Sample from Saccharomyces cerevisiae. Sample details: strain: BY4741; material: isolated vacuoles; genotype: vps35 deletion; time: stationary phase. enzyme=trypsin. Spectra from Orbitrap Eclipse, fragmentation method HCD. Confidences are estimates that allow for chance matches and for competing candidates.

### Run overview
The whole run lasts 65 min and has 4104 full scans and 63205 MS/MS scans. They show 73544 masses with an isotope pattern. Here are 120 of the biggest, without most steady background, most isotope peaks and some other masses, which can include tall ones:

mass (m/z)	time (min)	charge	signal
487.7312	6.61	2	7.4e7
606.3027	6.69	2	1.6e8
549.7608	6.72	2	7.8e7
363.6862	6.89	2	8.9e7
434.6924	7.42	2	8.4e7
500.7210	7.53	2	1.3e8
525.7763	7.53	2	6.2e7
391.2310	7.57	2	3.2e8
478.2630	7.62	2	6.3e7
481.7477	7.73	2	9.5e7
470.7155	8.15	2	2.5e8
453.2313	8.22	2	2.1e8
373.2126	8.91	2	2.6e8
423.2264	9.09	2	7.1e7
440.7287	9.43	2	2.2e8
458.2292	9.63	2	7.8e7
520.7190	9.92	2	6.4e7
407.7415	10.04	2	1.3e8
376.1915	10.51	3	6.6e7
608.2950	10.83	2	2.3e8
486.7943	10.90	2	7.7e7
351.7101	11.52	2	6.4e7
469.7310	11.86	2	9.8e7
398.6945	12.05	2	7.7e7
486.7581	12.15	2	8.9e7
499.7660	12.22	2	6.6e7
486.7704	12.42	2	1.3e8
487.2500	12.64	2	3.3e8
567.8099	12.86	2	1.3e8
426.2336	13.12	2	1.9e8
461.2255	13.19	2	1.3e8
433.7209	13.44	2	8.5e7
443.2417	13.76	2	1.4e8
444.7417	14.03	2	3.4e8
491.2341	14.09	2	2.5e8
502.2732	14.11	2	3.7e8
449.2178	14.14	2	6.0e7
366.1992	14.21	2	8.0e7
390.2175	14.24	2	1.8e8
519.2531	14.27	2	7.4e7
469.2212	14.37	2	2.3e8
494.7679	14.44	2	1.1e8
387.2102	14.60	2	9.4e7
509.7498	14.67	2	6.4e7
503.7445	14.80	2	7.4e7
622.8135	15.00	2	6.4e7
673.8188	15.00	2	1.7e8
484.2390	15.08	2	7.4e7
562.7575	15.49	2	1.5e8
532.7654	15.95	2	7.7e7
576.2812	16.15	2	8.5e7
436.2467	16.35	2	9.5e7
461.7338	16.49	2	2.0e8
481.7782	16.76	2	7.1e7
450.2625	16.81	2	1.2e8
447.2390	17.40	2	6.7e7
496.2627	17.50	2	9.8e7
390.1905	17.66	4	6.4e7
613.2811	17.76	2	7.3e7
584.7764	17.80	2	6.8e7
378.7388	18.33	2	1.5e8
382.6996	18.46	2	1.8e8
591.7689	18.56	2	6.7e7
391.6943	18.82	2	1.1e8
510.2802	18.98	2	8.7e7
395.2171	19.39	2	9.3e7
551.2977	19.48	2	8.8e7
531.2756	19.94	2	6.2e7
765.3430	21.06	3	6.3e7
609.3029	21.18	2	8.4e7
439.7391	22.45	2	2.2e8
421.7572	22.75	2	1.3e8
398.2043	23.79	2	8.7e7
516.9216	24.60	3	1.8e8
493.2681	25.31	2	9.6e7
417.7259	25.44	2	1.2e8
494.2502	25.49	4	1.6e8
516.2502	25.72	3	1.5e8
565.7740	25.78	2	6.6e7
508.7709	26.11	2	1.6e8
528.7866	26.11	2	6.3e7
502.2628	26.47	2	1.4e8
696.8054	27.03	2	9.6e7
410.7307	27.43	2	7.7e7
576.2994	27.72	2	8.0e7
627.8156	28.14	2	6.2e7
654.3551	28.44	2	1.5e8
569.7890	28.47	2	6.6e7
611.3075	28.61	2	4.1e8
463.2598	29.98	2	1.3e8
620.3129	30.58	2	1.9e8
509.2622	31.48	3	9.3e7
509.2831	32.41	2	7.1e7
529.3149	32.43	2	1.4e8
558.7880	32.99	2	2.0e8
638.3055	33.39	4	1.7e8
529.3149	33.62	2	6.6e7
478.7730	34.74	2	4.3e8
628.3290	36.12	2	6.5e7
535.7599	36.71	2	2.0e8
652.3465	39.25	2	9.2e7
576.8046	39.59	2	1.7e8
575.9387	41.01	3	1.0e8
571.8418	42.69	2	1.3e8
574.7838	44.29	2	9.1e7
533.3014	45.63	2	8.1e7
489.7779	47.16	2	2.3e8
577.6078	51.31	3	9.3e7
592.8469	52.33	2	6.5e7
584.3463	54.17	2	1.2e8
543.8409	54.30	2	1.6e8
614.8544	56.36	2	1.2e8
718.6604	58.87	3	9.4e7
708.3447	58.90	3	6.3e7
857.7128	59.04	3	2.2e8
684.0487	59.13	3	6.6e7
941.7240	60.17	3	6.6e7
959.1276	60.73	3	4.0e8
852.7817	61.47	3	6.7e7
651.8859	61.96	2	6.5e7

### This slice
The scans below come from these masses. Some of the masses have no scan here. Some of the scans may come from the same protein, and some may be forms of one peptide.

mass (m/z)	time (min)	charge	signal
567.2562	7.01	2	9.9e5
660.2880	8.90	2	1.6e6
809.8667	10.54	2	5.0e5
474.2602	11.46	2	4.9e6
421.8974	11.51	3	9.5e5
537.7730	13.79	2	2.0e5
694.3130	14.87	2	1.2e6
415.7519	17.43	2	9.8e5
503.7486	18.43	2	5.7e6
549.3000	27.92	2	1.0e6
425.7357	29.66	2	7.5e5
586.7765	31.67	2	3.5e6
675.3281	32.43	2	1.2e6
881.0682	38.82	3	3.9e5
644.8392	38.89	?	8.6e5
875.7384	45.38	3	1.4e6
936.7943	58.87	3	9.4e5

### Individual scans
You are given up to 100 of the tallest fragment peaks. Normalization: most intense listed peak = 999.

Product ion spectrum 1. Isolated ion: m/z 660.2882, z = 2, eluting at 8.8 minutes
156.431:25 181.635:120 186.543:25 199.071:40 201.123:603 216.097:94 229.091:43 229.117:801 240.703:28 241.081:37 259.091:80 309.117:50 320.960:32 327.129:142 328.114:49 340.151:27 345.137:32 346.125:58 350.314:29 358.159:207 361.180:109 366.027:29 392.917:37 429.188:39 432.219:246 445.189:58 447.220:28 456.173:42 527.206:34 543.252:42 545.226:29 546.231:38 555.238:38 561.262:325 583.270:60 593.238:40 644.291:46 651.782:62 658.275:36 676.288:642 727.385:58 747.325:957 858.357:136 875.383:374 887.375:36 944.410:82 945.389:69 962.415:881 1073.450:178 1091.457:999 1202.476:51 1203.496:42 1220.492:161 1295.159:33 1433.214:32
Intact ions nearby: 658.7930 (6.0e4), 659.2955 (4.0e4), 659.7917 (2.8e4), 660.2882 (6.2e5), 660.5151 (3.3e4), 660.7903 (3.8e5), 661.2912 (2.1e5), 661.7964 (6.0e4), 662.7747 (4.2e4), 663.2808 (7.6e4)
Top hit: VEESQADEARGE
Probability correct: 99%
Alternative assignments: nothing close
Interpreted peaks:
| m/z | ion |
|---|---|
| 1091.457 | y10 |
| 747.325 | y7 |
| 962.415 | y9 |
| 229.117 | b2 |
| 676.288 | y6 |
| 201.123 | a2 |
| 875.383 | y8 |
| 561.262 | y5 |
| 432.219 | y4 |
| 358.159 | b3 |
| 1073.450 | y10-H2O |
| 1220.492 | y11 |
| 327.129 | internal ESQ-H2O |
| 858.357 | y8-NH3 |
| 361.180 | y3 |
| 216.097 | internal SQ |
| 944.410 | y9-H2O |
| 259.091 | internal EE |
| 945.389 | y9-NH3 |
| 445.189 | b4 |
| 346.125 | internal EES |
| 328.114 | internal EES-H2O |
| 644.291 | b6 |
| 543.252 | y5-H2O |
| 429.188 | y8-H2O++ |
| 555.238 | b5-H2O |
| 546.231 | y10++ |
| 241.081 | internal EE-H2O |
| 658.275 | y6-H2O |
| 345.137 | internal ESQ |
| 340.151 | b3-H2O |

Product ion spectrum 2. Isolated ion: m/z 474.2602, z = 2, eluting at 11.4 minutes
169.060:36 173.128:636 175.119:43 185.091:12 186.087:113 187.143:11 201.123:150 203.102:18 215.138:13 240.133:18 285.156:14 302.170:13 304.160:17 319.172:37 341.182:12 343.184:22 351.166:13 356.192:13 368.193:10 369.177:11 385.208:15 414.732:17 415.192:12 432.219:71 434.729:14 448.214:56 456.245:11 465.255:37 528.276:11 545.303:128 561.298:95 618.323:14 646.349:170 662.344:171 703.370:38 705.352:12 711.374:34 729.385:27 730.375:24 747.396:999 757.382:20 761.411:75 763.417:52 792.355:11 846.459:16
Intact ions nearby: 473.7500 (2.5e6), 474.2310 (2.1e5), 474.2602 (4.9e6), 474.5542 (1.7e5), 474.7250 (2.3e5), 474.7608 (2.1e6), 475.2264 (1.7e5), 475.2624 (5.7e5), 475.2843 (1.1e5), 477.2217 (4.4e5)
Top hit: TVTTLQER
Probability correct: 99%
Alternative assignments: nothing close
Interpreted peaks:
| m/z | ion |
|---|---|
| 747.396 | y6 |
| 173.128 | a2 |
| 646.349 | y5 |
| 201.123 | b2 |
| 545.303 | y4 |
| 432.219 | y3 |
| 175.119 | y1 |
| 465.255 | parent-H2O++ |
| 729.385 | y6-H2O |
| 730.375 | y6-NH3 |
| 203.102 | internal TT |
| 414.732 | y7-H2O++ |
| 304.160 | y2 |
| 846.459 | y7 |
| 385.208 | b4-H2O |
| 215.138 | internal TL |
| 302.170 | b3 |
| 185.091 | internal TT-H2O |
| 415.192 | y3-NH3 |
| 187.143 | internal TL-CO |
| 528.276 | y4-NH3 |
Another precursor seems to contribute: ANVTIEGSR, charge 2, m/z 473.75; its peaks: b2 186.087, b3 285.156, y3 319.172, y4 448.214, y5 561.298, y6 662.344, y7 761.411

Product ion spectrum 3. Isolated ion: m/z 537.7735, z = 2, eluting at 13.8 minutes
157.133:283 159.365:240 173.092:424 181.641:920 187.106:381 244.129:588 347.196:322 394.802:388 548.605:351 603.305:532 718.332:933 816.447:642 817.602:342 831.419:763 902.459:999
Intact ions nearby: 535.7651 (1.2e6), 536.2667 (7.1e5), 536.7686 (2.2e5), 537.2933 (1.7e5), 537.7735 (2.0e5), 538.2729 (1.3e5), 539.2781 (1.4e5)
Top hit: TAALDTTPER
Probability correct: 90%
Alternative assignments: nothing close
Interpreted peaks:
| m/z | ion |
|---|---|
| 902.459 | y8 |
| 718.332 | y6 |
| 831.419 | y7 |
| 244.129 | b3 |
| 603.305 | y5 |
| 173.092 | b2 |

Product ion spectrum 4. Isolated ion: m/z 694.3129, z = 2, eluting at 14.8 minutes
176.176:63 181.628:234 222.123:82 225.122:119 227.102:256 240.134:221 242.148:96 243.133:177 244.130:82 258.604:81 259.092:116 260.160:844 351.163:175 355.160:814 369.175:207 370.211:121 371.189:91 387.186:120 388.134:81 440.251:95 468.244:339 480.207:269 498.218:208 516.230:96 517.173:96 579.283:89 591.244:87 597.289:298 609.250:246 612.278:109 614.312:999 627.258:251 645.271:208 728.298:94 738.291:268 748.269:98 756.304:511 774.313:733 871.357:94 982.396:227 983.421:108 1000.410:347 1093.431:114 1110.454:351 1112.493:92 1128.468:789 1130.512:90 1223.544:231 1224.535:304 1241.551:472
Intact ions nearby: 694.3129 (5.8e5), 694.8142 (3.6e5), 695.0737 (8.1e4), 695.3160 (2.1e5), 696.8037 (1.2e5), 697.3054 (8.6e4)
Top hit: EKEEEEPEQLQ
Probability correct: 99%
Alternative assignments: nothing close
Interpreted peaks:
| m/z | ion |
|---|---|
| 614.312 | y5 |
| 260.160 | y2 |
| 355.160 | internal PEQ |
| 1128.468 | b9 |
| 774.313 | b6 |
| 756.304 | b6-H2O |
| 1241.551 | b10 |
| 1110.454 | b9-H2O |
| 1000.410 | b8 |
| 468.244 | internal PEQL |
| 597.289 | y5-NH3 |
| 227.102 | internal EP |
| 627.258 | b5-H2O |
| 1223.544 | b10-H2O |
| 982.396 | b8-H2O |
| 240.134 | b2-H2O |
| 498.218 | b4-H2O |
| 645.271 | b5 |
| 369.175 | b3-H2O |
| 243.133 | y2-NH3 |
| 387.186 | b3 |
| 259.092 | internal EE |
| 612.278 | b10-H2O++ |
| 983.421 | y8-H2O |
| 516.230 | b4 |
| 242.148 | y2-H2O |
| 517.173 | internal EEEE |
| 871.357 | b7 |
| 371.189 | y3-NH3 |
| 388.134 | internal EEE |

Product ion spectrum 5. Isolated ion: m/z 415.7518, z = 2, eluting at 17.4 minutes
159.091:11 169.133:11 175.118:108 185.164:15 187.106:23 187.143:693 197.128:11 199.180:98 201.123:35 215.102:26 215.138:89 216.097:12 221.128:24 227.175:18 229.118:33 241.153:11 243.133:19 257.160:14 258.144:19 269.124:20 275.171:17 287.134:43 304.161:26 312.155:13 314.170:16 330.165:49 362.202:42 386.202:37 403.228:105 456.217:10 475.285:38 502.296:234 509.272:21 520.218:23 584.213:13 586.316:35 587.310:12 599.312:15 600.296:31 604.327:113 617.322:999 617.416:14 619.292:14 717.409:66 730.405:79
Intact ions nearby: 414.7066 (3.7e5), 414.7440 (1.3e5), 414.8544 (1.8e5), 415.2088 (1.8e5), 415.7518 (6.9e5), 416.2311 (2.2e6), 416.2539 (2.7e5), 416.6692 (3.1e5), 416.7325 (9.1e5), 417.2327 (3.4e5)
Top hit: IIELSQK
Probability correct: 90%
Alternative assignments: nothing close
Interpreted peaks:
| m/z | ion |
|---|---|
| 604.327 | y5 |
| 199.180 | a2 |
| 717.409 | y6 |
| 362.202 | y3 |
| 475.285 | y4 |
| 586.316 | y5-H2O |
| 258.144 | y2-NH3 |
| 227.175 | b2 |
| 275.171 | y2 |
| 257.160 | y2-H2O |

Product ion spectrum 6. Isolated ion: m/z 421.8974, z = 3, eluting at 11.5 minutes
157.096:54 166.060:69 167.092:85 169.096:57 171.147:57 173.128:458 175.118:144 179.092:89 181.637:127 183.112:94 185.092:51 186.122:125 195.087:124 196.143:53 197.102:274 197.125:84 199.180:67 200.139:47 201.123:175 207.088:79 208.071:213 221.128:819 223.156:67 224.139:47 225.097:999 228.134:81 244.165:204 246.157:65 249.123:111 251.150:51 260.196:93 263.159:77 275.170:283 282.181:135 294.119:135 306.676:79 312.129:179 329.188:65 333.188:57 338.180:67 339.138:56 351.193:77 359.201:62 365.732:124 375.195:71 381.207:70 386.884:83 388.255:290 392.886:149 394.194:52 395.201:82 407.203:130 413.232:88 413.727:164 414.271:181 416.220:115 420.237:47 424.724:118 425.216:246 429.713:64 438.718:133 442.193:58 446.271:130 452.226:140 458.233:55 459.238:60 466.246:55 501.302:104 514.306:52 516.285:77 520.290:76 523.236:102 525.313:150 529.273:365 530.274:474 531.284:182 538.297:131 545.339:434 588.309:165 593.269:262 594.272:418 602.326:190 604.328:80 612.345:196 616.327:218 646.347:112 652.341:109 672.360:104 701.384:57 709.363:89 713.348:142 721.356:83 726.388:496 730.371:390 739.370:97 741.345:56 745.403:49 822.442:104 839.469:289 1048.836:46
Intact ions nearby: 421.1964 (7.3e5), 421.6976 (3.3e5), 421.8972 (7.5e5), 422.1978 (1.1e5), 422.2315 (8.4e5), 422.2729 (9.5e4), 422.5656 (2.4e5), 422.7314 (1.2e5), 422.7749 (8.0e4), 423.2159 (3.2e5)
Top hit: SHSLINSHIGAK
Probability correct: 99%
Alternative assignments: nothing close
Interpreted peaks:
| m/z | ion |
|---|---|
| 225.097 | b2 |
| 726.388 | y7 |
| 388.255 | y4 |
| 839.469 | y8 |
| 275.170 | y3 |
| 197.102 | a2 |
| 425.216 | b4 |
| 612.345 | y6 |
| 312.129 | b3 |
| 201.123 | y2-NH3 |
| 525.313 | y5 |
| 392.886 | y11+++ |
| 452.226 | internal INSH |
| 294.119 | b3-H2O |
| 438.718 | b8++ |
| 538.297 | b5 |
| 407.203 | b4-H2O |
| 416.220 | parent-NH3+++ |
| 652.341 | b6 |
| 822.442 | y8-NH3 |
| 739.370 | b7 |
| 709.363 | y7-NH3 |
| 721.356 | b7-H2O |
| 395.201 | internal SHIG |
| 207.088 | b2-H2O |
| 306.676 | y6++ |
| 263.159 | y5++ |
| 338.180 | internal HSL |
| 429.713 | b8-H2O++ |
| 339.138 | internal NSH |
| 420.237 | y8++ |
| 200.139 | y2-H2O |

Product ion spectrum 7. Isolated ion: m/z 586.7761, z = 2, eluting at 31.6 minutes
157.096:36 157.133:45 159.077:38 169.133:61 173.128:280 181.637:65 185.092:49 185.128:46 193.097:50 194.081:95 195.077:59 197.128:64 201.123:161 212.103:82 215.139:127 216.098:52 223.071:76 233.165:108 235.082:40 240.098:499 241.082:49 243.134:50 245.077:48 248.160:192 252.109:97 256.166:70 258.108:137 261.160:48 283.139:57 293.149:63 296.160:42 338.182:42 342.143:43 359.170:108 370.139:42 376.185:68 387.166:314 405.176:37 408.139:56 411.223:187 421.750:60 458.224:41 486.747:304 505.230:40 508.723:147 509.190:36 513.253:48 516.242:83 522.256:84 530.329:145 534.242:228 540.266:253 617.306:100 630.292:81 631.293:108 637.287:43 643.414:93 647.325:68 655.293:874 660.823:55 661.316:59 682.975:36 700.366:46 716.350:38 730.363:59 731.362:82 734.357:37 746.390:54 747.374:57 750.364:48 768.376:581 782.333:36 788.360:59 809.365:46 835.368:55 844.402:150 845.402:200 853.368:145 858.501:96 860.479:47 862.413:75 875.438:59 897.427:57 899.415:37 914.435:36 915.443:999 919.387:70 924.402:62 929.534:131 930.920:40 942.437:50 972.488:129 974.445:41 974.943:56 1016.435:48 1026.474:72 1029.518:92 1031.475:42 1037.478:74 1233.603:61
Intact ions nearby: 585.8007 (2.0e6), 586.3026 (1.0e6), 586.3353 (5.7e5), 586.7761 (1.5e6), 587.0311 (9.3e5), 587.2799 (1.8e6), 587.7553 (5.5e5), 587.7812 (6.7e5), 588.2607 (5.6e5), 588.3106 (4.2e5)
Top hit: EQFLDEYTK
Probability correct: 99%
Alternative assignments: nothing close
Interpreted peaks:
| m/z | ion |
|---|---|
| 915.443 | y7 |
| 655.293 | y5 |
| 768.376 | y6 |
| 240.098 | b2-H2O |
| 387.166 | b3-H2O |
| 540.266 | y4 |
| 248.160 | y2 |
| 411.223 | y3 |
| 258.108 | b2 |
| 233.165 | internal FL-CO |
| 522.256 | y8++ |
| 1026.474 | y8-NH3 |
| 376.185 | internal FLD |
| 897.427 | y7-H2O |
| 408.139 | internal DEY |
| 241.082 | b2-NH3 |
| 245.077 | internal DE |
| 261.160 | internal FL |
| 513.253 | y8-H2O++ |
| 750.364 | y6-H2O |
| 637.287 | y5-H2O |
| 458.224 | y7++ |
| 505.230 | internal FLDE |
| 405.176 | b3 |
| 509.190 | internal DEYT |

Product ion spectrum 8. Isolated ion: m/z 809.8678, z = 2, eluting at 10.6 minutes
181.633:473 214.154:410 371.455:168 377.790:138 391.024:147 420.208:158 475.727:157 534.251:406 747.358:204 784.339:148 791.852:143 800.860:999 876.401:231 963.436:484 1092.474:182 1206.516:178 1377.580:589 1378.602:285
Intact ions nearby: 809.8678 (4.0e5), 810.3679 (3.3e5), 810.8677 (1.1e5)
Top hit: QIGNNESENVNSGEK
Probability correct: 99%
Alternative assignments: nothing close
Interpreted peaks:
| m/z | ion |
|---|---|
| 800.860 | parent-H2O++ |
| 1377.580 | y13 |
| 963.436 | y9 |
| 214.154 | a2 |
| 534.251 | y5 |
| 876.401 | y8 |
| 747.358 | y7 |
| 1092.474 | y10 |
| 1206.516 | y11 |
| 420.208 | y4 |

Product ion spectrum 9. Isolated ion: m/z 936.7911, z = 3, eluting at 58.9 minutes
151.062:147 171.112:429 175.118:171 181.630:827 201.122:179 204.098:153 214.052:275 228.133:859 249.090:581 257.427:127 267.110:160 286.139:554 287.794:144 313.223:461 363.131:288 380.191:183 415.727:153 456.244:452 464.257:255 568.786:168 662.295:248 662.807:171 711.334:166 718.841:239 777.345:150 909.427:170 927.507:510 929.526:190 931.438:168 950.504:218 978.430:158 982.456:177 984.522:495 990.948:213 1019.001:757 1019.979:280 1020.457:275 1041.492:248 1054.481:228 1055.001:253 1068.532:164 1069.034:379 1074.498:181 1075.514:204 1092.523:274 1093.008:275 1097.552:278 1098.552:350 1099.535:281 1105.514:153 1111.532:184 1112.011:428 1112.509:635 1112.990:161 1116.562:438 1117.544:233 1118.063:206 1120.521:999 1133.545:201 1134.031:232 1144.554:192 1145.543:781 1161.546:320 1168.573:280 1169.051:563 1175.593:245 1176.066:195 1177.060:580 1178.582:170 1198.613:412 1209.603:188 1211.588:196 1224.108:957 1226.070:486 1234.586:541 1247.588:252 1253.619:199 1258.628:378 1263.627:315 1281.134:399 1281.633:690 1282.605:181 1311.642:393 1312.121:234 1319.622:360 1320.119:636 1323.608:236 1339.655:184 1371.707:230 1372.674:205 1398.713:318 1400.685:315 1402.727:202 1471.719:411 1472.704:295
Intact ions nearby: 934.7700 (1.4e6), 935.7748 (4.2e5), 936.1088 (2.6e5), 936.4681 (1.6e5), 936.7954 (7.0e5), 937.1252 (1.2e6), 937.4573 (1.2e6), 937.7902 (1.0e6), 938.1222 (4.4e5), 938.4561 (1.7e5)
Top hit: AVGIDLGTTYSC(cam)VAHFSNDRVDIIAN
Probability correct: 99%
Alternative assignments: nothing close
Interpreted peaks:
| m/z | ion |
|---|---|
| 1120.521 | y20++ |
| 228.133 | b3 |
| 1320.119 | y24++ M+1 |
| 1112.509 | y20-NH3++ M+1 |
| 1177.060 | y21++ |
| 286.139 | internal GID |
| 1234.586 | y22++ |
| 1226.070 | y22-NH3++ |
| 456.244 | b5 |
| 1116.562 | y10 |
| 171.112 | b2 |
| 1112.011 | y20-NH3++ |
| 1471.719 | y13 |
| 1319.622 | y24++ |
| 1098.552 | y10-H2O |
| 1400.685 | y12 |
| 1263.627 | y11 |
| 1099.535 | y10-NH3 |
| 1041.492 | y18++ |
| 990.948 | y17++ |
| 1074.498 | b20-NH3++ |
| 1282.605 | y23-NH3++ |
| 982.456 | y17-NH3++ |
| 909.427 | y16++ |
| 204.098 | y2 |

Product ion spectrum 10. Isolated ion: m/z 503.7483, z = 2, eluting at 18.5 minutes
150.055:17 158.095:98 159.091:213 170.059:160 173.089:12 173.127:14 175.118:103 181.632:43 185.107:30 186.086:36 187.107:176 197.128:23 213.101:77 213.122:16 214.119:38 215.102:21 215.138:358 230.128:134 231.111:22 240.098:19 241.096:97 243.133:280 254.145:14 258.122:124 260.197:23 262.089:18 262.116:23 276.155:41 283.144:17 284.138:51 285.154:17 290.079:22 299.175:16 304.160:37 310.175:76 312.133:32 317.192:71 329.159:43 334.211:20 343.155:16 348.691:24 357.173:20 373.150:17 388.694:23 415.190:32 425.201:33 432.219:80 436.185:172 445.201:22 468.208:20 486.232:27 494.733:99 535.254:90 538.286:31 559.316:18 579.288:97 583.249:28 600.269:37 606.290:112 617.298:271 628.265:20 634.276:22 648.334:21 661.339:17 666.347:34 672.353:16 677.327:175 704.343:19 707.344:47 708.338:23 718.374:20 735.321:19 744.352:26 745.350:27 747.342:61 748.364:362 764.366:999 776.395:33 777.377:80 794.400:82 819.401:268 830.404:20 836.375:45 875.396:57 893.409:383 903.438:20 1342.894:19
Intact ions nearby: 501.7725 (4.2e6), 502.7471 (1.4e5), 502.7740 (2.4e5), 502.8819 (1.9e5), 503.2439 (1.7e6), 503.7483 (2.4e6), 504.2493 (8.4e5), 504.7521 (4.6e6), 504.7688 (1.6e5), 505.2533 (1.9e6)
Top hit: IEFNAQER
Probability correct: 99%
Alternative assignments: nothing close
Interpreted peaks:
| m/z | ion |
|---|---|
| 764.366 | y6 |
| 893.409 | y7 |
| 215.138 | a2 |
| 243.133 | b2 |
| 617.298 | y5 |
| 175.118 | y1 |
| 432.219 | y3 |
| 747.342 | y6-NH3 |
| 875.396 | y7-H2O |
| 600.269 | y5-NH3 |
| 304.160 | y2 |
| 186.086 | internal NA |
| 415.190 | y3-NH3 |
| 486.232 | b4-H2O |
| 262.116 | internal FN |

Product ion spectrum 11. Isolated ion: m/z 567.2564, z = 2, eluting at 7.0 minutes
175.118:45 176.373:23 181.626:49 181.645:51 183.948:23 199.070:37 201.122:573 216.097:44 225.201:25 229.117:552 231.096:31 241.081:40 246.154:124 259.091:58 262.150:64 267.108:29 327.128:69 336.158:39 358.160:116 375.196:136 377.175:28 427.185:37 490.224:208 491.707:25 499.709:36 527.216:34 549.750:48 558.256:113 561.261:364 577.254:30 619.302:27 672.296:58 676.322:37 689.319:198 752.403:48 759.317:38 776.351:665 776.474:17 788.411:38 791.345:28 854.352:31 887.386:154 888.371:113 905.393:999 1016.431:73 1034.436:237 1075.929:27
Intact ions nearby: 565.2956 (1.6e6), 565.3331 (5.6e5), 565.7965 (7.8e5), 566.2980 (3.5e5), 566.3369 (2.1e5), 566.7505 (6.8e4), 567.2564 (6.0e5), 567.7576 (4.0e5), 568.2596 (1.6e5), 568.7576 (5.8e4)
Relative to scan 1, the neutral mass is about 186.06 Da lighter. Shared peaks include scan 1's b2 and b3. Shifted by that mass: that scan's y3 to 175.118 (y1 here), y4 to 246.154 (y2 here), y5 to 375.196 (y3 here), y6 to 490.224 (y4 here), y7 to 561.261 (y5 here).
Top hit: VEESQADEAR
Probability correct: 99%
Alternative assignments: nothing close
Interpreted peaks:
| m/z | ion |
|---|---|
| 905.393 | y8 |
| 776.351 | y7 |
| 201.122 | a2 |
| 229.117 | b2 |
| 561.261 | y5 |
| 1034.436 | y9 |
| 490.224 | y4 |
| 689.319 | y6 |
| 887.386 | y8-H2O |
| 375.196 | y3 |
| 246.154 | y2 |
| 358.160 | b3 |
| 558.256 | parent-H2O++ |
| 1016.431 | y9-H2O |
| 672.296 | y6-NH3 |
| 259.091 | internal EE |
| 175.118 | y1 |
| 216.097 | internal SQ |
| 241.081 | internal EE-H2O |
| 336.158 | y6-H2O++ |
| 759.317 | b7 |
| 427.185 | b4-H2O |
| 231.096 | internal EE-CO |

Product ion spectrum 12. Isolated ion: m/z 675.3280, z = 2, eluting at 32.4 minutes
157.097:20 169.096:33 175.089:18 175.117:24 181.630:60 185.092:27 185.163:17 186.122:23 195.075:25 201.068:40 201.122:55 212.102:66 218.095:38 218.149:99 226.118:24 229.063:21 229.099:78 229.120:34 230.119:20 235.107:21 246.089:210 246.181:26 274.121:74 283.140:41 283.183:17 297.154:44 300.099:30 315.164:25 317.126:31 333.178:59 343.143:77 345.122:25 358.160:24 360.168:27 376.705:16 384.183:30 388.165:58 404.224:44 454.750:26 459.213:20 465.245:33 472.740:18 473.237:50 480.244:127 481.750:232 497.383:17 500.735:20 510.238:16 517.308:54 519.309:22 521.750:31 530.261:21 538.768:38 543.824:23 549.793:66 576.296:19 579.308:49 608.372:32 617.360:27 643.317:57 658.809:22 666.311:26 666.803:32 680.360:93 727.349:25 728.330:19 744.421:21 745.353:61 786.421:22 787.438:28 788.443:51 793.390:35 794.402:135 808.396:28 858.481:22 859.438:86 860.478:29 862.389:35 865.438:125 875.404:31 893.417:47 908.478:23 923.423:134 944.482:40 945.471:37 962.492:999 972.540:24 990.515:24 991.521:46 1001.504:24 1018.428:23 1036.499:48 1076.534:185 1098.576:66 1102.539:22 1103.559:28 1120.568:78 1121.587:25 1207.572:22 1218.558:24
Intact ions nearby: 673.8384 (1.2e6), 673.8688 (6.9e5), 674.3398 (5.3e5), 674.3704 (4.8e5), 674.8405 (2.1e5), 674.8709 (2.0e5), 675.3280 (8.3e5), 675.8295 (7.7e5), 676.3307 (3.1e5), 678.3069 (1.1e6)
Top hit: AAMNPANTVFDAK
Probability correct: 99%
Alternative assignments: nothing close
Interpreted peaks:
| m/z | ion |
|---|---|
| 962.492 | y9 |
| 481.750 | y9++ |
| 246.089 | internal MN |
| 1076.534 | y10 |
| 794.402 | y7 |
| 480.244 | y4 |
| 865.438 | y8 |
| 218.149 | y2 |
| 680.360 | y6 |
| 343.143 | internal MNP |
| 274.121 | b3 |
| 212.102 | internal NP |
| 333.178 | y3 |
| 388.165 | b4 |
| 201.122 | y2-NH3 |
| 473.237 | y9-NH3++ |
| 579.308 | y5 |
| 283.140 | internal NPA |
| 944.482 | y9-H2O |
| 538.768 | y10++ |
| 218.095 | internal MN-CO |
| 945.471 | y9-NH3 |
| 169.096 | internal PA |
| 317.126 | internal AMN |
| 360.168 | a4 |
| 315.164 | y3-H2O |
| 1207.572 | y11 |
| 530.261 | y10-NH3++ |
| 472.740 | y9-H2O++ |

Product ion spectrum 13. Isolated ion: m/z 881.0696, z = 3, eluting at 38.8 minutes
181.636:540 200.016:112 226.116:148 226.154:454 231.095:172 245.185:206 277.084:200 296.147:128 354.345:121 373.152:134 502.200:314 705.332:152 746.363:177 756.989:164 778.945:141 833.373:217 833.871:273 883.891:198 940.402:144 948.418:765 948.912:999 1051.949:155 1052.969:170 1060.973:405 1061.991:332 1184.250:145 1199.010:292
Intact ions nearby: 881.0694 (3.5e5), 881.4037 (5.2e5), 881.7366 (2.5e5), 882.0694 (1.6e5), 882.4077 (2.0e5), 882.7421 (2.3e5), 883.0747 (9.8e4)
Top hit: TEPKPEFTPETEHNEEPQM(ox)ELL
Probability correct: 60%
Alternative assignments: other (40%)
Interpreted peaks:
| m/z | ion |
|---|---|
| 948.912 | b16++ M+1 |
| 948.418 | b16++ |
| 1060.973 | b18++ |
| 1199.010 | b20++ |
| 245.185 | y2 |
| 883.891 | b15++ |
| 746.363 | y6 |
| 231.095 | b2 |
| 1051.949 | b18-H2O++ |
| 373.152 | internal PQM(ox) |

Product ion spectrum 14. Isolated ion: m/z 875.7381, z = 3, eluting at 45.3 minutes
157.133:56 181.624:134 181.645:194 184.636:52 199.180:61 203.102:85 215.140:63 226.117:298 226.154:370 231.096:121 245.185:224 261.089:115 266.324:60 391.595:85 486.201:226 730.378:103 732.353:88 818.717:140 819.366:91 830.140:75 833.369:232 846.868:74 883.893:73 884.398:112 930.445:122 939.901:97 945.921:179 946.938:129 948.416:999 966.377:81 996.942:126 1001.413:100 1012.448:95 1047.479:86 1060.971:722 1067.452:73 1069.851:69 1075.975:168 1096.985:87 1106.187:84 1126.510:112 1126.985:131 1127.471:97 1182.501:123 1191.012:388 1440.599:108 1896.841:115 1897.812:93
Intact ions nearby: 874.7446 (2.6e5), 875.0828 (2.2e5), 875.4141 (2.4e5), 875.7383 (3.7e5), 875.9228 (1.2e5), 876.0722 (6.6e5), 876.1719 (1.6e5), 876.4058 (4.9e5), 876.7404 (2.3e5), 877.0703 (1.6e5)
Top hit: TEPKPEFTPETEHNEEPQMELL
Probability correct: 90%
Alternative assignments: nothing close
Interpreted peaks:
| m/z | ion |
|---|---|
| 948.416 | b16++ |
| 1060.971 | b18++ |
| 1191.012 | b20++ |
| 226.154 | internal PK |
| 226.117 | internal PQ |
| 486.201 | internal EPQM |
| 245.185 | y2 |
| 996.942 | b17++ |
| 1182.501 | b20-NH3++ |
| 930.445 | b8 |
| 231.096 | b2 |
| 261.089 | internal ME |
| 884.398 | b15++ M+1 |
| 730.378 | y6 |
| 939.901 | b16-NH3++ |
| 819.366 | b14++ |
| 203.102 | a2 |
| 883.893 | b15++ |

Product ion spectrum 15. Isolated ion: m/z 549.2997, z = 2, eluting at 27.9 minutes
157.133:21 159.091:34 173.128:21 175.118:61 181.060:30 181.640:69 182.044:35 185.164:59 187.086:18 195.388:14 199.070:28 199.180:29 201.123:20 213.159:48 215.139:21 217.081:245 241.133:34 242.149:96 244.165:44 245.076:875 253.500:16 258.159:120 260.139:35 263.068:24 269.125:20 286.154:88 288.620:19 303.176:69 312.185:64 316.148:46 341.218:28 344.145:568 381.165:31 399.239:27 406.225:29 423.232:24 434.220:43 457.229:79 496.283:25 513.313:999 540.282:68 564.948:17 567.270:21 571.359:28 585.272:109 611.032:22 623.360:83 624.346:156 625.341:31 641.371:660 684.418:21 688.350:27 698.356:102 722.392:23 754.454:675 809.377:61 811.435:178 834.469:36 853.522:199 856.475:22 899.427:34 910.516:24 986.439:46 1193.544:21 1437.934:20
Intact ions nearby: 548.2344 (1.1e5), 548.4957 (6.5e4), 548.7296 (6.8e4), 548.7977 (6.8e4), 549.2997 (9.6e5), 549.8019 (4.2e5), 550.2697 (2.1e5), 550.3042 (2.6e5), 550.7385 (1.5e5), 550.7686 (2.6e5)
Top hit: DEVIQPIGAR
Probability correct: 99%
Alternative assignments: nothing close
Interpreted peaks:
| m/z | ion |
|---|---|
| 513.313 | y5 |
| 245.076 | b2 |
| 754.454 | y7 |
| 641.371 | y6 |
| 344.145 | b3 |
| 217.081 | a2 |
| 853.522 | y8 |
| 624.346 | y6-NH3 |
| 242.149 | internal IQ |
| 457.229 | b4 |
| 303.176 | y3 |
| 175.118 | y1 |
| 185.164 | internal VI-CO |
| 213.159 | internal VI |
| 316.148 | a3 |
| 341.218 | internal VIQ |
| 496.283 | y5-NH3 |
| 567.270 | b5-H2O |

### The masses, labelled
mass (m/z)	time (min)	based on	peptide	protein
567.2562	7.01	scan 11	VEESQADEAR	BBC1
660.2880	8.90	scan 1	VEESQADEARGE	BBC1
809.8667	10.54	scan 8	QIGNNESENVNSGEK	BBC1
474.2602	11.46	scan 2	TVTTLQER	BBC1
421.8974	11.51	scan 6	SHSLINSHIGAK	BBC1
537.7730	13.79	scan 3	TAALDTTPER	CLU1
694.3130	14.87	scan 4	EKEEEEPEQLQ	BBC1
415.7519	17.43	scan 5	IIELSQK	CLU1
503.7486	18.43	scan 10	IEFNAQER	BBC1
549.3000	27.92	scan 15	DEVIQPIGAR	BBC1
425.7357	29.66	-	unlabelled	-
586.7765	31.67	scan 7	EQFLDEYTK	BBC1
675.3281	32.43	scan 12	AAMNPANTVFDAK	SSA2
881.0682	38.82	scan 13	TEPKPEFTPETEHNEEPQM(ox)ELL (uncertain)	BBC1, if the peptide is right
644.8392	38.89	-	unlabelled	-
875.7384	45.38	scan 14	TEPKPEFTPETEHNEEPQMELL	BBC1
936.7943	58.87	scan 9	AVGIDLGTTYSC(cam)VAHFSNDRVDIIAN	SSA2

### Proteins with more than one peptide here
- Scans 1, 2, 4, 6, 7, 8, 10, 11, 14 and 15: 10 peptides of Myosin tail region-interacting protein MTI1 (BBC1, P47068). These scans cover residues 315-336, 358-366, 371-382, 461-471, 572-586, 907-914, 978-985, 1013-1024 and 1036-1045 of its 1157 residues. Scan 13 may belong here too.
- Scans 3 and 5: 2 peptides of Clustered mitochondria protein 1 (CLU1, Q03690). These scans cover residues 350-359 and 713-719 of its 1277 residues.
- Scans 9 and 12: 2 peptides of Heat shock protein SSA2 (SSA2, P10592). These scans cover residues 4-29 and 57-69 of its 639 residues.